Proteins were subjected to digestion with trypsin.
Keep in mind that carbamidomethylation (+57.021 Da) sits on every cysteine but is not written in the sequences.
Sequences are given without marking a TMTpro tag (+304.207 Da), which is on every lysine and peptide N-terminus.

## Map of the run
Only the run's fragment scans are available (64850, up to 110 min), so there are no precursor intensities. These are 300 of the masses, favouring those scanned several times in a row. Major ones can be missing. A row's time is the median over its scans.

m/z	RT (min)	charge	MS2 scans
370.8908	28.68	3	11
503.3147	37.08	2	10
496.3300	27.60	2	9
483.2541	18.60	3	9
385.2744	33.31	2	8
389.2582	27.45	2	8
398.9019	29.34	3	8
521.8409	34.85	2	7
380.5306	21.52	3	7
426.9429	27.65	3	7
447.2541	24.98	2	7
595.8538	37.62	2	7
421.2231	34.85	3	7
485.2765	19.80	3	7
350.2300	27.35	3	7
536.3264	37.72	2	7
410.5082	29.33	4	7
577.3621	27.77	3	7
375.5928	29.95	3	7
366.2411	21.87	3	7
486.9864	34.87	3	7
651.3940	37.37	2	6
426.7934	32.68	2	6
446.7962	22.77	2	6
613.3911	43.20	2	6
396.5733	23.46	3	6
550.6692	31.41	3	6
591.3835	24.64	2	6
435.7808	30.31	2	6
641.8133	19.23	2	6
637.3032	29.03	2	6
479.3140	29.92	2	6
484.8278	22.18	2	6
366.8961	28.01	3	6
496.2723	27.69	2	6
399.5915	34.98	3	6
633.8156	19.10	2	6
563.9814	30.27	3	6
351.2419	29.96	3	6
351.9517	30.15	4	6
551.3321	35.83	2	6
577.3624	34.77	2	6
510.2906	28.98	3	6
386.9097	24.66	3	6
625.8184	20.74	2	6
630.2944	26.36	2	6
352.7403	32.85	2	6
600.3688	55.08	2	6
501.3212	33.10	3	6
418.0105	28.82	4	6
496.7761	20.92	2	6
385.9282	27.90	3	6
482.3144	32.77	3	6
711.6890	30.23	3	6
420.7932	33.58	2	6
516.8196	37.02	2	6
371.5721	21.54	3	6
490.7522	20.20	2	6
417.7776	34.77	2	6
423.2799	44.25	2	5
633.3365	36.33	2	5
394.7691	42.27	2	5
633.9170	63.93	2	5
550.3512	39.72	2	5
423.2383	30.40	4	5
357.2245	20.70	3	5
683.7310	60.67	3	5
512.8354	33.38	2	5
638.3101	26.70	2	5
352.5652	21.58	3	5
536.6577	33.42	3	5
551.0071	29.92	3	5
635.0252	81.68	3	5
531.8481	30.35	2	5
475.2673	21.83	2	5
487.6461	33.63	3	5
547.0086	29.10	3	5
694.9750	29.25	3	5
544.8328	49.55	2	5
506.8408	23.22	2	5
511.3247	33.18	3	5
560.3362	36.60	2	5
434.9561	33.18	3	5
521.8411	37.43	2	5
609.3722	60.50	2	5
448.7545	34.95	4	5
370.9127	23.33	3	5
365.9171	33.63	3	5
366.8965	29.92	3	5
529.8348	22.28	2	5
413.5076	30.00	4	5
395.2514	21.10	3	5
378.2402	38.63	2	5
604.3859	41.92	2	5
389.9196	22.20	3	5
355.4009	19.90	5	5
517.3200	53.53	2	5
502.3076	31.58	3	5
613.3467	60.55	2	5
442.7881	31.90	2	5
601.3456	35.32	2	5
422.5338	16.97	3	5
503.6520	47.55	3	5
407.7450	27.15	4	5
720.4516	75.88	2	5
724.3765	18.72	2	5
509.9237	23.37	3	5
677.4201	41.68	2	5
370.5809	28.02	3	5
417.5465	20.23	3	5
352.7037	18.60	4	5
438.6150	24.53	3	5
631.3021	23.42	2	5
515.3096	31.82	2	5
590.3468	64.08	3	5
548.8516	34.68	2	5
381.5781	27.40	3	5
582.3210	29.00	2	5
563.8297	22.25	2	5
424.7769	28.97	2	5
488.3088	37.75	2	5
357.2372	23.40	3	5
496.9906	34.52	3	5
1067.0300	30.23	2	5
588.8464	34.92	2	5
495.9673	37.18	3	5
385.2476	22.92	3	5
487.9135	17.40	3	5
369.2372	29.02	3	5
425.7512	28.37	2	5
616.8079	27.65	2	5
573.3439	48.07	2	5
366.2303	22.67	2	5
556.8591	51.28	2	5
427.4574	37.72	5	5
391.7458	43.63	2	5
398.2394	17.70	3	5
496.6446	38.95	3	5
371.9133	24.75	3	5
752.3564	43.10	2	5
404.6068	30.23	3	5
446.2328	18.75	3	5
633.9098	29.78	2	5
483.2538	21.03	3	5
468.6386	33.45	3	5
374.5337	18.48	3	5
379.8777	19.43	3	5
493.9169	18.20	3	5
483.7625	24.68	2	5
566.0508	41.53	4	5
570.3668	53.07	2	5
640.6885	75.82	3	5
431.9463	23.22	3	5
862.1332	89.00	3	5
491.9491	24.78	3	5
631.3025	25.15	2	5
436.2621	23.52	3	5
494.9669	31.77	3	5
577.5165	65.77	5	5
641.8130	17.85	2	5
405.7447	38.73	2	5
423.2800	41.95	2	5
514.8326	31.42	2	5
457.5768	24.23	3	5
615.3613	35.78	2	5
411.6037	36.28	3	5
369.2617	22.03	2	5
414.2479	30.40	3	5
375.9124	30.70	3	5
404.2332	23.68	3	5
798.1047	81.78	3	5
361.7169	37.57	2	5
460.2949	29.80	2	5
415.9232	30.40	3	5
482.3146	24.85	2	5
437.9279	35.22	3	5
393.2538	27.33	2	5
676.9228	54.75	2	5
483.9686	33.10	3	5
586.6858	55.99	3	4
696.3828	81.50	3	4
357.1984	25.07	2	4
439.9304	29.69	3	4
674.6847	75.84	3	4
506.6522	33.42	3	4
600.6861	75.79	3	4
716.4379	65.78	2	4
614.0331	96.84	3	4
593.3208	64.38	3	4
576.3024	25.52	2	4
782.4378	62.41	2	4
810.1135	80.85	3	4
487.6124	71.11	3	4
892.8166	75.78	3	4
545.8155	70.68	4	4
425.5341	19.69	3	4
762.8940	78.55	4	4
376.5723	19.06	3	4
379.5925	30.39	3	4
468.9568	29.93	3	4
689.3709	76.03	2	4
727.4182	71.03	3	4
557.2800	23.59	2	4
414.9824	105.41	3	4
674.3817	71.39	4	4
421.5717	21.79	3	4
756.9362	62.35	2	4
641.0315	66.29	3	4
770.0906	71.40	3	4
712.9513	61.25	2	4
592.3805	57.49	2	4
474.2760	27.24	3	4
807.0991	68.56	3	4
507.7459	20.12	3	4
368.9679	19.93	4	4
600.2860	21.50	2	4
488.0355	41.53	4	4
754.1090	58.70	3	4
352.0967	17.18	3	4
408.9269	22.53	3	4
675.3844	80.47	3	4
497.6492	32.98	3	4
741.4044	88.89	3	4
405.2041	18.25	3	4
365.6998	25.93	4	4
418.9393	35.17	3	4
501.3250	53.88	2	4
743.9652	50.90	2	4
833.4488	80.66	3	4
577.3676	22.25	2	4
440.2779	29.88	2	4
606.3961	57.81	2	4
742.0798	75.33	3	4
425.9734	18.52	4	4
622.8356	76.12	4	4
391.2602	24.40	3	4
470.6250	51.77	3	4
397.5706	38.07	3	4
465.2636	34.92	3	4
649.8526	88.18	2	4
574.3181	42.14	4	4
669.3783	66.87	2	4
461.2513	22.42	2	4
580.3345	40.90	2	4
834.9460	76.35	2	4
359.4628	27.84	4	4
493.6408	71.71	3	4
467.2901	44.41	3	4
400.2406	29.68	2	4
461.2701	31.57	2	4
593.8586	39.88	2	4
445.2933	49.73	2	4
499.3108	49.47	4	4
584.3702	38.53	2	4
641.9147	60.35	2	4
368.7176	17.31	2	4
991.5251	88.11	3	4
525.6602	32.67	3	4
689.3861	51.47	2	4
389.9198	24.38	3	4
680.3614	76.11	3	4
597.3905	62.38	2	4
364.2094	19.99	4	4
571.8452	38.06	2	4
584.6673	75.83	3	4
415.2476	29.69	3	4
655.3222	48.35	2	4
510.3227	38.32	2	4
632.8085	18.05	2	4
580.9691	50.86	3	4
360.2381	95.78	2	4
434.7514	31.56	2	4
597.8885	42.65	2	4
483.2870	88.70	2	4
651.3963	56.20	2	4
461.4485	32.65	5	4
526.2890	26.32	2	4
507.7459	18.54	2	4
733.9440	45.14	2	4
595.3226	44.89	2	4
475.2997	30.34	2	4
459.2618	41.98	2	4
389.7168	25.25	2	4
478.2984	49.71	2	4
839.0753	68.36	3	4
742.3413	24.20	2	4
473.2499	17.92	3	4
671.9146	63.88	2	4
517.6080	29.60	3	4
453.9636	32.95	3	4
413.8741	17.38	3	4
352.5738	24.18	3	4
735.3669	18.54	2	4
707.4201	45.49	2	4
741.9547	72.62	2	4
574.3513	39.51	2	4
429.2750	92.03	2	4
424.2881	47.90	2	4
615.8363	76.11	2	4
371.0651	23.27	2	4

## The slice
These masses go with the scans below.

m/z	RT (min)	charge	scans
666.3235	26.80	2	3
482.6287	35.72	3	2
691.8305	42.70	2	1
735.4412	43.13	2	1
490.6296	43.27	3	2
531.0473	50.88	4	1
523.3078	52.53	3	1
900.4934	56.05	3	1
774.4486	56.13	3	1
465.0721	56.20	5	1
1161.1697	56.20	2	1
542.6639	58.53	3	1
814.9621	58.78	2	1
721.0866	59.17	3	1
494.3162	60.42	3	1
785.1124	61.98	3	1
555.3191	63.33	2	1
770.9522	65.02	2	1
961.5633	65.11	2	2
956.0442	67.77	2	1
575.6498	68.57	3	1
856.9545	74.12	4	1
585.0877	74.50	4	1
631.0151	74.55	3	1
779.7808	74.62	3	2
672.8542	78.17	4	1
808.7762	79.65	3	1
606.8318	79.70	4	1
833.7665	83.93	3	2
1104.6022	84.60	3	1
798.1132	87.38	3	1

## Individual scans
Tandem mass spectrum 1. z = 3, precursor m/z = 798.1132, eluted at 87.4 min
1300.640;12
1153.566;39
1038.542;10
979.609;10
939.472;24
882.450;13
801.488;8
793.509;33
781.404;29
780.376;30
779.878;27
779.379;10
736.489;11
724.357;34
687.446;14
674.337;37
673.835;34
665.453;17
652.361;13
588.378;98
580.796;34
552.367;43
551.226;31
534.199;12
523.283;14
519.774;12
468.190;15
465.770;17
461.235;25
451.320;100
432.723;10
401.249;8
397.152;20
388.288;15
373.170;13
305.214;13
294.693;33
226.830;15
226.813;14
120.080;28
Explained peaks: {"451.320": "y1 +K", "552.367": "y2 +T", "665.453": "y3 +L", "736.489": "y4 +A", "793.509": "y5 +G", "979.609": "y7 +SV", "652.361": "b3 +EFA", "781.404": "b4 +E", "882.450": "b5 +T", "939.472": "b6 +G", "1038.542": "b7 +V", "1153.566": "b8 +D", "1300.640": "b9 +F", "373.170": "TGVD internal", "120.080": "imm. F", "305.214": "tag ion"}
Rank 1: EFAETGVDFISVGALTK - secure

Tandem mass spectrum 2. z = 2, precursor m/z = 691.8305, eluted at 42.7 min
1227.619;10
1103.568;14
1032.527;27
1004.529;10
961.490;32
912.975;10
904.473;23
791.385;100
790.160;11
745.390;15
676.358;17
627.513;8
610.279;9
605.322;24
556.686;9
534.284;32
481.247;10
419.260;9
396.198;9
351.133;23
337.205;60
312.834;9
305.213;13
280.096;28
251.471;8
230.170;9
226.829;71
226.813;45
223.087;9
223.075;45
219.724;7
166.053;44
Explained peaks: {"166.053": "y1 +M(+15.99)", "223.075": "y2 +G", "280.096": "y3 +G", "351.133": "y4 +A", "419.260": "b1 +N", "534.284": "b2 +D", "605.322": "b3 +A", "676.358": "b4 +A", "791.385": "b5 +D", "904.473": "b6 +L", "961.490": "b7 +G", "1032.527": "b8 +A", "1103.568": "b9 +A", "1004.529": "a8", "305.213": "tag ion"}
Rank 1: NDAADLGAAGGM(+15.99) - secure

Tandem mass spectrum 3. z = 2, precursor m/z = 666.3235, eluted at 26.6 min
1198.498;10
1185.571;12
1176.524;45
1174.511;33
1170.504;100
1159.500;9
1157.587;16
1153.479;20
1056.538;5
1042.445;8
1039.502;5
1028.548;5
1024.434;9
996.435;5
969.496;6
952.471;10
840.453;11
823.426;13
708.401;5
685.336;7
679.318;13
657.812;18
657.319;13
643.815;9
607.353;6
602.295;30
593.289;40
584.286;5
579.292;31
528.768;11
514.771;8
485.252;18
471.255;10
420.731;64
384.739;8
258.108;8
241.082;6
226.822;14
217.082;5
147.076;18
Explained peaks: {"147.076": "y1 +Q", "840.453": "b4", "420.731": "b4^2+", "969.496": "b5 +E", "485.252": "b5^2+", "528.768": "b6^2+ +S", "1185.571": "b7 +E", "593.289": "b7^2+", "258.108": "y2-18", "607.353": "b2-17", "708.401": "b3-17", "823.426": "b4-17", "952.471": "b5-17", "1039.502": "b6-17", "584.286": "b7-18^2+", "657.319": "parent-18^2+", "657.812": "parent-17^2+", "217.082": "TD internal"}
Rank 1: RYTDESEQ - secure

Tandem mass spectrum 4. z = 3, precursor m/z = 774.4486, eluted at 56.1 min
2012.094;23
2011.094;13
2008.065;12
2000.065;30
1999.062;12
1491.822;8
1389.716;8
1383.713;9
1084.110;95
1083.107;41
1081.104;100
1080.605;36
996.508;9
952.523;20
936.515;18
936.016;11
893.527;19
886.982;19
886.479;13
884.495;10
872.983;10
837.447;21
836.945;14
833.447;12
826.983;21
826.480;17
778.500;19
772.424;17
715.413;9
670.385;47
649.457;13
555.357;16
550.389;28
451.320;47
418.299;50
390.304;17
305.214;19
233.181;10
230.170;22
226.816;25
Explained peaks: {"451.320": "y1 +K", "550.389": "y2 +V", "649.457": "y3 +V", "778.500": "y4 +E", "893.527": "y5 +D", "826.480": "y8^2+ +YYK", "952.523": "y10^2+ +HD", "418.299": "b1 +L", "555.357": "b2 +H", "670.385": "b3 +D", "833.447": "b4 +Y", "996.508": "b5 +Y", "772.424": "b7^2+ +KD", "836.945": "b8^2+ +E", "886.479": "b9^2+ +V", "936.016": "b10^2+ +V", "390.304": "a1", "305.214": "tag ion", "826.983": "y8^2+ iso1", "837.447": "b8^2+ iso1", "886.982": "b9^2+ iso1", "936.515": "b10^2+ iso1"}
Rank 1: LHDYYKDEVVK - secure

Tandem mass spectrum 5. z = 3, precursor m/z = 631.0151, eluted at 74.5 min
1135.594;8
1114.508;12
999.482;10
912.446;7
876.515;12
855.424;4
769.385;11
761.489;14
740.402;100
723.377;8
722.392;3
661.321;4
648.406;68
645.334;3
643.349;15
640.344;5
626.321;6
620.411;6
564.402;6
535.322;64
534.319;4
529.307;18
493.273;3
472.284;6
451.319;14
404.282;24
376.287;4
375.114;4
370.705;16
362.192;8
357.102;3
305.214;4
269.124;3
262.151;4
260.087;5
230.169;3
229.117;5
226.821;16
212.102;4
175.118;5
Explained peaks: {"451.319": "y1 +K", "564.402": "y2 +L", "493.273": "b2 +MG", "640.344": "b3 +F", "769.385": "b4 +E", "761.489": "y4-18", "876.515": "y5-18", "305.214": "tag ion"}
Rank 1: MGFEINDTNLK isolated at M+1 - favoured

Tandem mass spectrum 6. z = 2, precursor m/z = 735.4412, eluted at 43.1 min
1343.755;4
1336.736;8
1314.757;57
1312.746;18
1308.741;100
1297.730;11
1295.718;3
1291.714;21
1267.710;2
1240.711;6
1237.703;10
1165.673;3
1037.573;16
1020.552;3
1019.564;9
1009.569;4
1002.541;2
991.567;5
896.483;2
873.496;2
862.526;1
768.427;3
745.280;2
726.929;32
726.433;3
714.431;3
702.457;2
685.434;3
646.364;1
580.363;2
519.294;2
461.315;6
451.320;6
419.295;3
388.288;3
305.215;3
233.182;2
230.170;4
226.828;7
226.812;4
Explained peaks: {"451.320": "y1 +K", "580.363": "y2 +E", "768.427": "y4 +GM", "896.483": "y5 +Q", "1009.569": "y6 +I", "461.315": "b1 +R", "702.457": "b3 +IQ", "1019.564": "b6 +GME", "685.434": "b3-17", "873.496": "b5-17", "1002.541": "b6-17", "991.567": "a6", "726.433": "parent-18^2+", "726.929": "parent-17^2+", "305.215": "tag ion"}
Rank 1: RIQGMEK - secure

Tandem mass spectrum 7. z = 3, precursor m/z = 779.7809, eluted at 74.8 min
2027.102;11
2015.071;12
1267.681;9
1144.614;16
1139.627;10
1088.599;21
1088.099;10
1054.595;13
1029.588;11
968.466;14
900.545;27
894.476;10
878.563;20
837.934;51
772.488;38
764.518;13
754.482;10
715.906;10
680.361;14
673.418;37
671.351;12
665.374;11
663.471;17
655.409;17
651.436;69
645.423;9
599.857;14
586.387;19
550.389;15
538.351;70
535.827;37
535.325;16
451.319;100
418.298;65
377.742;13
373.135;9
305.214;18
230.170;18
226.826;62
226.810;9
Explained peaks: {"451.319": "y1 +K", "550.389": "y2 +V", "663.471": "y3 +L", "1139.627": "y7", "1267.681": "y8 +Q", "535.827": "b4^2+", "599.857": "b5^2+ +Q", "665.374": "b6^2+ +M", "715.906": "b7^2+ +T", "837.934": "b9^2+ +ED", "894.476": "b10^2+ +L", "305.214": "tag ion"}
Rank 1: AKFDQMTEDLVK - secure
Likely interfering peptide: LPASVQEDQSVNILSK/3 at m/z 779.45, with y2 538.351, b3 586.387, y3 651.436, b4 673.418, y4 764.518, b5 772.488, y5 878.563, b6 900.545, b7 1029.588, b8 1144.614

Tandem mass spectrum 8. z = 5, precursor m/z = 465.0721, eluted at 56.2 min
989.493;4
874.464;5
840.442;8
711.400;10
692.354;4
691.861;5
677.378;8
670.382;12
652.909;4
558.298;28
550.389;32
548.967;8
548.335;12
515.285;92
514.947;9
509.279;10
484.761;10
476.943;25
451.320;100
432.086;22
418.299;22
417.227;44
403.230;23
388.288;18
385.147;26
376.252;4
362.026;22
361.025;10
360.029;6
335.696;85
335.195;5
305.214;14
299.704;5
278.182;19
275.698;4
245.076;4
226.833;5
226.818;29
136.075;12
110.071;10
The same neutral mass as scan 4, in a different charge state and at about the same time. The peaks in common include scan 4's b1, b3, y1 and y2.
Explained peaks: {"451.320": "y1 +K", "550.389": "y2 +V", "275.698": "y2^2+", "418.299": "b1 +L", "278.182": "b2^2+ +H", "670.382": "b3 +D", "335.696": "b3^2+", "417.227": "b4^2+ +Y", "476.943": "b6^3+ +YK", "515.285": "b7^3+ +D", "558.298": "b8^3+ +E", "245.076": "DE internal", "548.335": "KD internal", "677.378": "KDE internal", "711.400": "YKD internal", "840.442": "YKDE internal", "874.464": "DYYK internal", "110.071": "imm. H", "136.075": "imm. Y", "305.214": "tag ion"}
Rank 1: LHDYYKDEVVK - secure

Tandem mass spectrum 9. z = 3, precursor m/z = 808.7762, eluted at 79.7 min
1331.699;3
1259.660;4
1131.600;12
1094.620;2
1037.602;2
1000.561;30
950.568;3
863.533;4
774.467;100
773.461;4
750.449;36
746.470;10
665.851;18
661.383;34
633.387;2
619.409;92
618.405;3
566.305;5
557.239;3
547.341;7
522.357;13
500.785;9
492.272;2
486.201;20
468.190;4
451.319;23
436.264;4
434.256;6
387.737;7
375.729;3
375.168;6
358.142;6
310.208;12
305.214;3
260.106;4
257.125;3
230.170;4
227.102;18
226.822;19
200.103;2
Explained peaks: {"451.319": "y1 +K", "522.357": "y2 +A", "619.409": "y3 +P", "310.208": "y3^2+", "750.449": "y4 +M", "375.729": "y4^2+", "863.533": "y5 +I", "950.568": "y6 +S", "1037.602": "y7 +S", "1094.620": "y8 +G", "434.256": "b1 +E", "547.341": "b2 +I", "661.383": "b3 +N", "774.467": "b4 +L", "1000.561": "b6 +PE", "1131.600": "b7 +M", "1259.660": "b8 +Q", "633.387": "a3", "746.470": "a4", "200.103": "QA internal", "227.102": "PE internal", "257.125": "QAG internal", "260.106": "MQ internal", "358.142": "PEM internal", "486.201": "PEMQ internal", "557.239": "PEMQA internal", "305.214": "tag ion"}
Rank 1: EINLPEMQAGSSIMPAK - secure

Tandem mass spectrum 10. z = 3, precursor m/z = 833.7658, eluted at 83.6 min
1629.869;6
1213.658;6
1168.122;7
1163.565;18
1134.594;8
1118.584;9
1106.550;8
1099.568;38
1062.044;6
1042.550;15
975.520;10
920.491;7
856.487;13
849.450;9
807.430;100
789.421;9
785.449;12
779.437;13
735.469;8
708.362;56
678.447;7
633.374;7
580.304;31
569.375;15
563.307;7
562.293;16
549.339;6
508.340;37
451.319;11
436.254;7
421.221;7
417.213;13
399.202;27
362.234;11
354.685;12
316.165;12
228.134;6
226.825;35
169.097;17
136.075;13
Explained peaks: {"421.221": "y3 +VM(+15.99)R", "633.374": "y5 +IV", "849.450": "y7 +TD", "920.491": "y8 +A", "1106.550": "y10 +GE", "1163.565": "y11 +G", "362.234": "b1 +G", "580.304": "b2 +W(+31.99)", "708.362": "b3 +Q", "807.430": "b4 +V", "975.520": "b6 +PA", "569.375": "y5-64", "785.449": "y7-64", "856.487": "y8-64", "1042.550": "y10-64", "1099.568": "y11-64", "562.293": "b2-18", "789.421": "b4-18", "779.437": "a4", "169.097": "PA internal", "228.134": "QV internal", "316.165": "PAF internal", "417.213": "PAFT internal"}
Rank 1: GW(+31.99)QVPAFTLGGEATDIVVM(+15.99)R - probable

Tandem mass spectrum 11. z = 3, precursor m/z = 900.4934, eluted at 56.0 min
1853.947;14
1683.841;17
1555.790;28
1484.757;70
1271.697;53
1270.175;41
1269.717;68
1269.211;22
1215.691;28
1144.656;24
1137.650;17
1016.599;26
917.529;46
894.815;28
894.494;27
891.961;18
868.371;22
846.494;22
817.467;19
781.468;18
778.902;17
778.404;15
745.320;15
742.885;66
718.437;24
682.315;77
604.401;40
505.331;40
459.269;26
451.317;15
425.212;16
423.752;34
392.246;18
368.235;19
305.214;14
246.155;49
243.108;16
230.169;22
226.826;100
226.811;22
Explained peaks: {"425.212": "y3 +SYR", "682.315": "y5 +QE", "868.371": "y7 +AD", "1484.757": "y10 +PSK", "742.885": "y10^2+", "1555.790": "y11 +A", "778.404": "y11^2+", "1683.841": "y12 +Q", "891.961": "y13^2+ +V", "1853.947": "y14 +A", "392.246": "b1 +S", "505.331": "b2 +L", "604.401": "b3 +V", "718.437": "b4 +N", "846.494": "b5 +Q", "917.529": "b6 +A", "1016.599": "b7 +V", "1144.656": "b8 +Q", "1215.691": "b9 +A", "894.494": "parent-18^3+", "894.815": "parent-17^3+", "243.108": "NQ internal", "305.214": "tag ion", "778.902": "y11^2+ iso1"}
Rank 1: SLVNQAVQAPSKADQESYR - secure

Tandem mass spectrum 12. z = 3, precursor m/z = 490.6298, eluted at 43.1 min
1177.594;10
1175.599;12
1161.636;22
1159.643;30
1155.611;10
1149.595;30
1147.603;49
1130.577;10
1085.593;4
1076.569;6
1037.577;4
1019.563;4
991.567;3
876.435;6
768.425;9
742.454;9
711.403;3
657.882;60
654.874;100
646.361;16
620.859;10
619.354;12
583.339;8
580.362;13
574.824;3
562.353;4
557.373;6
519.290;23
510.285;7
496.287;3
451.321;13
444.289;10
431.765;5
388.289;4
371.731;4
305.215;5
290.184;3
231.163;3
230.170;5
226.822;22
The same neutral mass as scan 6, in a different charge state and at about the same time. Recurring here: that scan's b6, y1, y2 and y4.
Explained peaks: {"451.321": "y1 +K", "580.362": "y2 +E", "711.403": "y3 +M", "768.425": "y4 +G", "231.163": "b1^2+ +R", "1019.563": "b6", "510.285": "b6^2+", "562.353": "y2-18", "496.287": "y6-18^2+", "557.373": "b2-17", "742.454": "b4-17", "371.731": "b4-17^2+", "991.567": "a6", "305.215": "tag ion"}
Rank 1: RIQGMEK - probable

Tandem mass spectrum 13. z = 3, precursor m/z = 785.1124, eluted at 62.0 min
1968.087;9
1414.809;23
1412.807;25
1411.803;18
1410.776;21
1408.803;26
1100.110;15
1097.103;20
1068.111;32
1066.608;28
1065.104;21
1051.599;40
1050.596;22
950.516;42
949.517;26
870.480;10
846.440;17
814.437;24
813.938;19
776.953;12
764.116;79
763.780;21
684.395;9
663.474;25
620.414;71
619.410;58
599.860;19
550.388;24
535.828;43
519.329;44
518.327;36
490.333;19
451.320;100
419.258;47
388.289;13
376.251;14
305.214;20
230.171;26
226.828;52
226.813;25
Compared with scan 7, the neutral mass is about 15.99 Da heavier. Recurring here: scan 7's b4^2+, b5^2+, y1, y2 and y3.
Explained peaks: {"451.320": "y1 +K", "550.388": "y2 +V", "663.474": "y3 +L", "376.251": "b1 +A", "535.828": "b4^2+ +KFD", "599.860": "b5^2+ +Q", "763.780": "parent-64^3+", "305.214": "tag ion"}
Rank 1: AKFDQM(+15.99)TEDLVK - secure

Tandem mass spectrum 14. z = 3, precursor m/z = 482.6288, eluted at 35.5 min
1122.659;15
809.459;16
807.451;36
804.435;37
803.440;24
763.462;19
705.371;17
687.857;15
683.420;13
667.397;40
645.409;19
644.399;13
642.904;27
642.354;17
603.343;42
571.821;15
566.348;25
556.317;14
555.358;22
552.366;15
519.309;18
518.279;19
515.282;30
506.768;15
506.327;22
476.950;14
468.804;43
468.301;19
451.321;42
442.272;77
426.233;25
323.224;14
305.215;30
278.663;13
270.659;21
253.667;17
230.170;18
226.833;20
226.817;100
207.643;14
Explained peaks: {"451.321": "y1 +K", "552.366": "y2 +T", "763.462": "y4 +PN", "442.272": "b1 +H", "555.358": "b2 +L", "683.420": "b3 +Q", "476.950": "parent-17^3+", "305.215": "tag ion"}
Rank 1: HLQPNTK - favoured; alternatively HIQPNTK - outside chance

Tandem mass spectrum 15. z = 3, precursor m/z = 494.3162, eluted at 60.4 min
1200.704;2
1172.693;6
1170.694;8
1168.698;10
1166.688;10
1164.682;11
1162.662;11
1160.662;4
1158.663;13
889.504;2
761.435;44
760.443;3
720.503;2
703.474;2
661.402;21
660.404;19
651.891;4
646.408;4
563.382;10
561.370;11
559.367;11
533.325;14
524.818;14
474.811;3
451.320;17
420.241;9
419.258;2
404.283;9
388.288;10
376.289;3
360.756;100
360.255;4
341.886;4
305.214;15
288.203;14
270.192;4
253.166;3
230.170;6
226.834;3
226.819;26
Explained peaks: {"451.320": "y1 +K", "720.503": "y3 +LR", "360.756": "y3^2+", "474.811": "y5^2+ +LD", "404.283": "b1 +V", "533.325": "b2 +E", "646.408": "b3 +L", "761.435": "b4 +D", "703.474": "y3-17", "376.289": "a1", "270.192": "LR internal", "305.214": "tag ion"}
Rank 1: VELDLRK - secure

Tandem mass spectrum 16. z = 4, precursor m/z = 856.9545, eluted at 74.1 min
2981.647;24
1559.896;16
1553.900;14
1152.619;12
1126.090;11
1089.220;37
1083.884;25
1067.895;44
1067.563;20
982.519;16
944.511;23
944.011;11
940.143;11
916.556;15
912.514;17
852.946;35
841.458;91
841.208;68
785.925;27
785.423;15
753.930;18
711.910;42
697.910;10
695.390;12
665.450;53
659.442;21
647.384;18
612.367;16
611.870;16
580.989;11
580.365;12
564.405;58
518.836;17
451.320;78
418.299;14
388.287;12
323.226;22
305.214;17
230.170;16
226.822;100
Explained peaks: {"451.320": "y1 +K", "564.405": "y2 +I", "665.450": "y3 +T", "916.556": "y5 +NH", "418.299": "b1 +I", "518.836": "b4^2+ +KGE", "611.870": "b6^2+ +GE", "647.384": "b7^2+ +A", "711.910": "b8^2+ +E", "785.423": "b9^2+ +M(+15.99)", "944.011": "b12^2+ +LGF", "305.214": "tag ion", "612.367": "b6^2+ iso1", "785.925": "b9^2+ iso1", "944.511": "b12^2+ iso1"}
Rank 1: IKGEGEAEM(+15.99)LGFYEAMQNHTIK - secure

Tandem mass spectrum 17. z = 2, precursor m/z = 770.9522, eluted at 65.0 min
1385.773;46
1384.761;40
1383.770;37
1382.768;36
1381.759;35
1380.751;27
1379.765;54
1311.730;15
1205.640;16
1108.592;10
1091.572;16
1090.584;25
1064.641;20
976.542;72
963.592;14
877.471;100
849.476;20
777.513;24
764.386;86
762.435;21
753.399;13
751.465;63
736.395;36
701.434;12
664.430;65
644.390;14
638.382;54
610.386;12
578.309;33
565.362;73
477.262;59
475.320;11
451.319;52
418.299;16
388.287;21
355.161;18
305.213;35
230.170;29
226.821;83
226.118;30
Explained peaks: {"451.319": "y1 +K", "565.362": "y2 +N", "664.430": "y3 +V", "777.513": "y4 +I", "963.592": "y5 +W", "1064.641": "y6 +T", "477.262": "b2 +GD", "578.309": "b3 +T", "764.386": "b4 +W", "877.471": "b5 +I", "976.542": "b6 +V", "1090.584": "b7 +N", "736.395": "a4", "849.476": "a5", "762.435": "parent-17^2+", "305.213": "tag ion"}
Rank 1: GDTWIVNK - secure

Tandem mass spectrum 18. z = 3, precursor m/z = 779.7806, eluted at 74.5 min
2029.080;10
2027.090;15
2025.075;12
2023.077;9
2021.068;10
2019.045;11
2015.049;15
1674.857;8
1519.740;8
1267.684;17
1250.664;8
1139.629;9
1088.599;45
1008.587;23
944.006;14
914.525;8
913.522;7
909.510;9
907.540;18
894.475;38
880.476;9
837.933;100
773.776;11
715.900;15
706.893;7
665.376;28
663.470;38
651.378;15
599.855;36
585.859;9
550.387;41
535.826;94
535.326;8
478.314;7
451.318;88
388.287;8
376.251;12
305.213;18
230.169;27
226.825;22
The same precursor as scan 7 and at about the same time. The peaks in common include that scan's b7^2+, b9^2+, b10^2+, y1, y2, y3, y7 and y8.
Explained peaks: {"451.318": "y1 +K", "550.387": "y2 +V", "663.470": "y3 +L", "907.540": "y5 +ED", "1008.587": "y6 +T", "1139.629": "y7 +M", "1267.684": "y8 +Q", "376.251": "b1 +A", "478.314": "b3^2+ +KF", "535.826": "b4^2+ +D", "599.855": "b5^2+ +Q", "665.376": "b6^2+ +M", "715.900": "b7^2+ +T", "1674.857": "b9 +ED", "837.933": "b9^2+", "894.475": "b10^2+ +L", "944.006": "b11^2+ +V", "1250.664": "y8-17", "706.893": "b7-18^2+", "773.776": "parent-18^3+", "305.213": "tag ion"}
Rank 1: AKFDQMTEDLVK - secure

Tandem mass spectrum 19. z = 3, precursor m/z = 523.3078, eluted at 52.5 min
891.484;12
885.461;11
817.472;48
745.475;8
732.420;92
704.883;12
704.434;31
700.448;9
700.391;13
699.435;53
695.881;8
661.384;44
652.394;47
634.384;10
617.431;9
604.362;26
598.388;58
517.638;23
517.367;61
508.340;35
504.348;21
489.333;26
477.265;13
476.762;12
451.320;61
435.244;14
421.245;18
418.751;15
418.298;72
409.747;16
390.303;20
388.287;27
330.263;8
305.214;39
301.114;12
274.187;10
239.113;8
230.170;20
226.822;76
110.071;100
Explained peaks: {"451.320": "y1 +K", "598.388": "y2 +F", "699.435": "y3 +T", "418.751": "y4^2+ +H", "418.298": "b1 +L", "489.333": "b2 +A", "604.362": "b3 +N(+0.98)", "661.384": "b4 +G", "732.420": "b5 +A", "435.244": "b6^2+ +H", "409.747": "y4-18^2+", "476.762": "b7-18^2+", "390.303": "a1", "239.113": "HT internal", "110.071": "imm. H", "305.214": "tag ion", "477.265": "b7-18^2+ iso1"}
Rank 1: LAN(+0.98)GAHTFK - secure

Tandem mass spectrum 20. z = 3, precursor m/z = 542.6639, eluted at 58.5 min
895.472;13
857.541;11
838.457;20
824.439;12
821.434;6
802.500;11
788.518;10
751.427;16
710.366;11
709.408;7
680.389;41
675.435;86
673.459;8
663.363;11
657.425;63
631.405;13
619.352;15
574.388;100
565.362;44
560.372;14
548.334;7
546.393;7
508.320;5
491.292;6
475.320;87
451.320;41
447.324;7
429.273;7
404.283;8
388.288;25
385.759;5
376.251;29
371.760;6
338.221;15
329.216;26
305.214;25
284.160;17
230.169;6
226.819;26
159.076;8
Explained peaks: {"451.320": "y1 +K", "565.362": "y2 +N", "680.389": "y3 +D", "751.427": "y4 +A", "838.457": "y5 +S", "376.251": "b1 +A", "475.320": "b2 +V", "574.388": "b3 +V", "675.435": "b4 +T", "788.518": "b5 +L", "548.334": "y2-17", "663.363": "y3-17", "821.434": "y5-17", "657.425": "b4-18", "857.541": "b6-18", "447.324": "a2", "546.393": "a3", "159.076": "SA internal", "305.214": "tag ion"}
Rank 1: AVVTLSADNK - secure
Likely interfering peptide: VVGLEINANHVR/3 at m/z 542.32, with b3 560.372, b4 673.459, y6 710.366, b5 802.500

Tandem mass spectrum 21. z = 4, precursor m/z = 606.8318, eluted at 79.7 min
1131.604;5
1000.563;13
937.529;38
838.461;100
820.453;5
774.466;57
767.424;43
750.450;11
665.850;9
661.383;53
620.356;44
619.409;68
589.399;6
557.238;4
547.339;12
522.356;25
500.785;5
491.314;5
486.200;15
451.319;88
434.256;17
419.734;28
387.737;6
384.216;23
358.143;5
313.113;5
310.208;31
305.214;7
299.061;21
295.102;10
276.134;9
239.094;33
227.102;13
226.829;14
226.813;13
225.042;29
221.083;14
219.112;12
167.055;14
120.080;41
The same neutral mass as scan 9, at another charge and at about the same time. Recurring here: scan 9's b4, b6, b7, y1, y2, y3, y3^2+ and y4.
Explained peaks: {"451.319": "y1 +K", "522.356": "y2 +A", "619.409": "y3 +P", "310.208": "y3^2+", "750.450": "y4 +M", "434.256": "b1 +E", "547.339": "b2 +I", "661.383": "b3 +N", "774.466": "b4 +L", "1000.563": "b6 +PE", "1131.604": "b7 +M", "358.143": "PEM internal", "486.200": "PEMQ internal", "557.238": "PEMQA internal", "305.214": "tag ion"}
Rank 1: EINLPEMQAGSSIMPAK - secure

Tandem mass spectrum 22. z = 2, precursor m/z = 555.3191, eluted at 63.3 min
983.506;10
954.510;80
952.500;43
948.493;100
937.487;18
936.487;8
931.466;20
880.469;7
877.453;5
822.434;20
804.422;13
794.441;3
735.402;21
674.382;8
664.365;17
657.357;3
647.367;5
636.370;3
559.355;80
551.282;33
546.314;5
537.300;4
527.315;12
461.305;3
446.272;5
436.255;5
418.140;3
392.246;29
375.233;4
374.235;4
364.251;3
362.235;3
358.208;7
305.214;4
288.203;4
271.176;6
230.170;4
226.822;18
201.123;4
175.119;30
Explained peaks: {"175.119": "y1 +R", "288.203": "y2 +L", "375.233": "y3 +S", "446.272": "y4 +A", "559.355": "y5 +L", "674.382": "y6 +D", "436.255": "b1 +M", "551.282": "b2 +D", "664.365": "b3 +L", "735.402": "b4 +A", "822.434": "b5 +S", "271.176": "y2-17", "358.208": "y3-17", "657.357": "y6-17", "804.422": "b5-18", "636.370": "a3", "794.441": "a5", "546.314": "parent-18^2+", "201.123": "SL internal", "305.214": "tag ion"}
Rank 1: MDLASLR - secure

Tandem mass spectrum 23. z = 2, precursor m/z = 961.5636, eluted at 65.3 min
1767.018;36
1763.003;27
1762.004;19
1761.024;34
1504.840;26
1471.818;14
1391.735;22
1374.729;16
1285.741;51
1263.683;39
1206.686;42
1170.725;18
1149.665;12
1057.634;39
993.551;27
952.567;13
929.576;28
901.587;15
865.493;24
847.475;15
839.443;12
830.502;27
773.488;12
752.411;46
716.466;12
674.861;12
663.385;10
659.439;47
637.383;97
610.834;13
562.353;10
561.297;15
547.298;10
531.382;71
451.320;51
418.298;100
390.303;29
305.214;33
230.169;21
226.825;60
Explained peaks: {"451.320": "y1 +K", "637.383": "y3 +GE", "752.411": "y4 +D", "865.493": "y5 +I", "993.551": "y6 +Q", "1263.683": "y10", "1391.735": "y11 +Q", "1504.840": "y12 +I", "418.298": "b1 +L", "531.382": "b2 +I", "659.439": "b3 +Q", "716.466": "b4 +G", "773.488": "b5 +G", "830.502": "b6 +G", "929.576": "b7 +V", "1057.634": "b8 +Q", "1170.725": "b9 +I", "1285.741": "b10 +D", "1471.818": "b12 +GE", "562.353": "y2-18", "847.475": "y5-18", "1374.729": "y11-17", "390.303": "a1", "952.567": "parent-18^2+", "305.214": "tag ion"}
Rank 1: LIQGGGVQIDGEK - secure

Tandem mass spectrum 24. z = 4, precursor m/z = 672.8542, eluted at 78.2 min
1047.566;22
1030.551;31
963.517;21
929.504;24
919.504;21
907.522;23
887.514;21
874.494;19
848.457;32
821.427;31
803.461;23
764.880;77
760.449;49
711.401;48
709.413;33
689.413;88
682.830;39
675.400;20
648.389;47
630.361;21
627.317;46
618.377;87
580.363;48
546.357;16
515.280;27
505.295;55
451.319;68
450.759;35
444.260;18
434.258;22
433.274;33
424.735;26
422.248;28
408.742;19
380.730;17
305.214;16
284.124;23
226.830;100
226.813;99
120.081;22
Explained peaks: {"451.319": "y1 +K", "580.363": "y2 +E", "711.401": "y3 +M", "848.457": "y4 +H", "424.735": "y4^2+", "919.504": "y5 +A", "627.317": "y8^2+ +GYN", "764.880": "y10^2+ +FQ", "821.427": "y11^2+ +L", "434.258": "b1 +E", "505.295": "b2 +A", "618.377": "b3 +L", "689.413": "b4 +A", "760.449": "b5 +A", "1047.566": "b8 +TGE", "682.830": "y9-17^2+", "120.081": "imm. F", "305.214": "tag ion"}
Rank 1: EALAATGELFQGYNAHMEK - secure

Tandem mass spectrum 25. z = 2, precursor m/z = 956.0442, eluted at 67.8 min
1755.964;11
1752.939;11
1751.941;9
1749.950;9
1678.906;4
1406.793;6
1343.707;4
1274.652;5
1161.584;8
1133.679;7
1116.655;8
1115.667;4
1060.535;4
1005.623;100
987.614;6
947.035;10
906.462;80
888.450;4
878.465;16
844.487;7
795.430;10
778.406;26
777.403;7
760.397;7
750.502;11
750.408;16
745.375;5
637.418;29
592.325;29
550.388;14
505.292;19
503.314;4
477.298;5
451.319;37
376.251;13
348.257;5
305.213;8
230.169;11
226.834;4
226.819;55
Explained peaks: {"451.319": "y1 +K", "550.388": "y2 +V", "637.418": "y3 +S", "750.502": "y4 +L", "1005.623": "y7 +PGT", "503.314": "y7^2+", "1133.679": "y8 +Q", "1406.793": "y10 +SW", "376.251": "b1 +A", "505.292": "b2 +E", "592.325": "b3 +S", "778.406": "b4 +W", "906.462": "b5 +Q", "1060.535": "b7 +PG", "1161.584": "b8 +T", "987.614": "y7-18", "1115.667": "y8-18", "1116.655": "y8-17", "760.397": "b4-18", "888.450": "b5-18", "348.257": "a1", "477.298": "a2", "750.408": "a4", "878.465": "a5", "947.035": "parent-18^2+", "305.213": "tag ion"}
Rank 1: AESWQPGTLSVK - secure

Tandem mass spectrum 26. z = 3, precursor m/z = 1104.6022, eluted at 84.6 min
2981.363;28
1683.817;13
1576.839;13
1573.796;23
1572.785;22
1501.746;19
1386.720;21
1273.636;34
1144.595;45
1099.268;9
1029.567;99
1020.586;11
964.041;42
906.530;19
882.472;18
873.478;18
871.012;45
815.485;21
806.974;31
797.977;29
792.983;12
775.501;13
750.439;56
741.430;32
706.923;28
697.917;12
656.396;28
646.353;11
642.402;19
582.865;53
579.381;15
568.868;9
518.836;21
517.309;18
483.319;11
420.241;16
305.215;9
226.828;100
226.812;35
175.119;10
Explained peaks: {"175.119": "y1 +R", "517.309": "y4 +QTI", "646.353": "y5 +E", "873.478": "y7 +NL", "1029.567": "y9 +GV", "420.241": "b1 +D", "483.319": "b3^2+ +KL", "518.836": "b4^2+ +A", "582.865": "b5^2+ +Q", "656.396": "b6^2+ +F", "706.923": "b7^2+ +T", "750.439": "b8^2+ +S", "806.974": "b9^2+ +L", "871.012": "b10^2+ +Q", "906.530": "b11^2+ +A", "964.041": "b12^2+ +D", "1020.586": "b13^2+ +L", "741.430": "y6-18", "697.917": "b7-18^2+", "797.977": "b9-18^2+", "305.215": "tag ion"}
Rank 1: DKLAQFTSLQADLENGVNLEQTIR - secure

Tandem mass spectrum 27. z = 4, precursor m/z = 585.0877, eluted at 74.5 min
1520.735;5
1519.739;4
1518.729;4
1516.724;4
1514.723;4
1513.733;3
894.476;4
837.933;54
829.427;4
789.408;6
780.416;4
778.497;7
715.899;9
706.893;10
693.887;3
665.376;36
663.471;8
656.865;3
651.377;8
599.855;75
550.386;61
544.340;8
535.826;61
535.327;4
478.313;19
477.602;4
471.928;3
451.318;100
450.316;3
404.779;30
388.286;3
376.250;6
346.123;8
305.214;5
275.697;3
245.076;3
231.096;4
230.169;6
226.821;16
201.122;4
The same neutral mass as scan 7, in a different charge state and at about the same time. Recurring here: that scan's b5^2+, b6^2+, b7^2+, b9^2+, b10^2+, y1, y2 and y3.
Explained peaks: {"451.318": "y1 +K", "550.386": "y2 +V", "275.697": "y2^2+", "663.471": "y3 +L", "778.497": "y4 +D", "376.250": "b1 +A", "404.779": "b2^2+ +K", "478.313": "b3^2+ +F", "535.826": "b4^2+ +D", "599.855": "b5^2+ +Q", "665.376": "b6^2+ +M", "715.899": "b7^2+ +T", "780.416": "b8^2+ +E", "837.933": "b9^2+ +D", "894.476": "b10^2+ +L", "656.865": "b6-17^2+", "706.893": "b7-18^2+", "829.427": "b9-17^2+", "231.096": "TE internal", "245.076": "ED internal", "346.123": "TED internal", "305.214": "tag ion"}
Rank 1: AKFDQMTEDLVK - secure

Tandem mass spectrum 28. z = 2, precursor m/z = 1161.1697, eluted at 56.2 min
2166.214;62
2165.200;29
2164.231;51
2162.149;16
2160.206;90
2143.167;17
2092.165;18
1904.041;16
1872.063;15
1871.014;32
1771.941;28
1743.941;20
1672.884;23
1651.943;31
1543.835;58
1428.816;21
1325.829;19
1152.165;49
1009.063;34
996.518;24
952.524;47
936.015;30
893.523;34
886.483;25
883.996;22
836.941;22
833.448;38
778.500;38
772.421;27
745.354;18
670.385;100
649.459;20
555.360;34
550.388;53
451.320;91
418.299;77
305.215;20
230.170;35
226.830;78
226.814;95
The same neutral mass as scan 8, at another charge and at about the same time. The peaks in common include scan 8's b1, b3, y1 and y2.
Explained peaks: {"451.320": "y1 +K", "550.388": "y2 +V", "649.459": "y3 +V", "778.500": "y4 +E", "893.523": "y5 +D", "1325.829": "y6 +K", "1651.943": "y8 +YY", "883.996": "y9^2+ +D", "1904.041": "y10 +H", "952.524": "y10^2+", "418.299": "b1 +L", "555.360": "b2 +H", "670.385": "b3 +D", "833.448": "b4 +Y", "996.518": "b5 +Y", "1428.816": "b6 +K", "1543.835": "b7 +D", "772.421": "b7^2+", "1672.884": "b8 +E", "836.941": "b8^2+", "1771.941": "b9 +V", "886.483": "b9^2+", "1871.014": "b10 +V", "936.015": "b10^2+", "1152.165": "parent-18^2+", "305.215": "tag ion"}
Rank 1: LHDYYKDEVVK - secure

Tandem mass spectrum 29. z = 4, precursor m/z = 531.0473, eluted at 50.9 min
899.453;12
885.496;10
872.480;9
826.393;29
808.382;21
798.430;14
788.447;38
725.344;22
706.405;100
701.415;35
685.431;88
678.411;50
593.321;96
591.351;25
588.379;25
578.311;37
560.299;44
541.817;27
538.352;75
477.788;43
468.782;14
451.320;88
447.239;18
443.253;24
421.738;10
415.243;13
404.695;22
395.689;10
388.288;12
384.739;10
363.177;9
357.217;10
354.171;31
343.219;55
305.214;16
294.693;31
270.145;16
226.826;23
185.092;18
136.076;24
Explained peaks: none
Rank 1: not identified

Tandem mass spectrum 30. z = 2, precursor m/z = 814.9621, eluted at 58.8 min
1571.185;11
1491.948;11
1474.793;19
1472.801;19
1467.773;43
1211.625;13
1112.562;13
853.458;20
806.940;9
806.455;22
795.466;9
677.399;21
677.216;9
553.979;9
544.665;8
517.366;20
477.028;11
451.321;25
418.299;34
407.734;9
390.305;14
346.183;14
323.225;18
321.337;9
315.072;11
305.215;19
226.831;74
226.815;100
Explained peaks: {"451.321": "y1 +K", "853.458": "y5", "1112.562": "y7 +CV", "1211.625": "y8 +V", "418.299": "b1 +L", "517.366": "b2 +V", "677.399": "b3 +C", "390.305": "a1", "806.455": "parent-17^2+", "305.215": "tag ion"}
Rank 1: LVCVGSEEK - secure

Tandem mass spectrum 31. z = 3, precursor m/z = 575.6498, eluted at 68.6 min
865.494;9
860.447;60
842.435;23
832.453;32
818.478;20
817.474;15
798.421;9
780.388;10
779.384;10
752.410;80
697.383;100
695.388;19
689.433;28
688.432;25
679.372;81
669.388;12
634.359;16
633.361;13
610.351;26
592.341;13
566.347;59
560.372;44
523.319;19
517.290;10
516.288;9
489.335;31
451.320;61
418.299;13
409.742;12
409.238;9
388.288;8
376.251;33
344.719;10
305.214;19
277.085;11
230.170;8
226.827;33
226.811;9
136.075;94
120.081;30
Explained peaks: {"451.320": "y1 +K", "566.347": "y2 +D", "695.388": "y3 +E", "752.410": "y4 +G", "865.494": "y5 +L", "376.251": "b1 +A", "523.319": "b2 +F", "610.351": "b3 +S", "697.383": "b4 +S", "860.447": "b5 +Y", "592.341": "b3-18", "679.372": "b4-18", "842.435": "b5-18", "669.388": "a4", "832.453": "a5", "120.081": "imm. F", "136.075": "imm. Y", "305.214": "tag ion"}
Rank 1: AFSSYLGEDK - secure

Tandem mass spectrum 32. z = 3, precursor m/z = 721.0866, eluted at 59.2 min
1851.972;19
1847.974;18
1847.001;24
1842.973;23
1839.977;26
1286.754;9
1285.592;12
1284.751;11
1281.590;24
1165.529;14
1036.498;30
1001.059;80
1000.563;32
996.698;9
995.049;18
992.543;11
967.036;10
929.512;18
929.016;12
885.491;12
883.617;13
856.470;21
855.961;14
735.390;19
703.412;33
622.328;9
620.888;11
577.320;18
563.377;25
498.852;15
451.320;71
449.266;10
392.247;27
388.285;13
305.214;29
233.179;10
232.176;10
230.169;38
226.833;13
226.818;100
Explained peaks: {"451.320": "y1 +K", "883.617": "y2 +K", "996.698": "y3 +L", "498.852": "y3^2+", "563.377": "y4^2+ +E", "620.888": "y5^2+ +D", "885.491": "y10^2+", "392.247": "b1 +S", "449.266": "b2 +G", "577.320": "b3 +Q", "735.390": "b5 +GT", "1036.498": "b7 +WD", "1165.529": "b8 +E", "855.961": "b10^2+ +LK", "305.214": "tag ion", "856.470": "b10^2+ iso1"}
Rank 1: SGQGTWDELKK - secure

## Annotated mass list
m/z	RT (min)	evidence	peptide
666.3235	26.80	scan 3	RYTDESEQ
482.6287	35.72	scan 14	HLQPNTK (I or L uncertain)
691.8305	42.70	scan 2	NDAADLGAAGGM(+15.99)
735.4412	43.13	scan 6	RIQGMEK
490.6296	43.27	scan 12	RIQGMEK
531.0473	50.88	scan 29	unknown
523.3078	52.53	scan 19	LAN(+0.98)GAHTFK
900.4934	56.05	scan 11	SLVNQAVQAPSKADQESYR
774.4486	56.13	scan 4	LHDYYKDEVVK
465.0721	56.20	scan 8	LHDYYKDEVVK
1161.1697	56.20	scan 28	LHDYYKDEVVK
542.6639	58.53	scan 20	AVVTLSADNK
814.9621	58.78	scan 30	LVCVGSEEK
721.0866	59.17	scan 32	SGQGTWDELKK
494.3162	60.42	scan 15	VELDLRK
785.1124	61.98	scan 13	AKFDQM(+15.99)TEDLVK
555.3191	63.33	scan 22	MDLASLR
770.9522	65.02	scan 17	GDTWIVNK
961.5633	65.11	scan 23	LIQGGGVQIDGEK
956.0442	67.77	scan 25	AESWQPGTLSVK
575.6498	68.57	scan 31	AFSSYLGEDK
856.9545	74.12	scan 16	IKGEGEAEM(+15.99)LGFYEAMQNHTIK
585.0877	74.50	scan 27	AKFDQMTEDLVK
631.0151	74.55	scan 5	MGFEINDTNLK isolated at M+1 (uncertain)
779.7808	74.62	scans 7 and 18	AKFDQMTEDLVK
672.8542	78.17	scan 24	EALAATGELFQGYNAHMEK
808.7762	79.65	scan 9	EINLPEMQAGSSIMPAK
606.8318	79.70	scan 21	EINLPEMQAGSSIMPAK
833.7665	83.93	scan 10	GW(+31.99)QVPAFTLGGEATDIVVM(+15.99)R
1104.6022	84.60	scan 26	DKLAQFTSLQADLENGVNLEQTIR
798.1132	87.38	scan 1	EFAETGVDFISVGALTK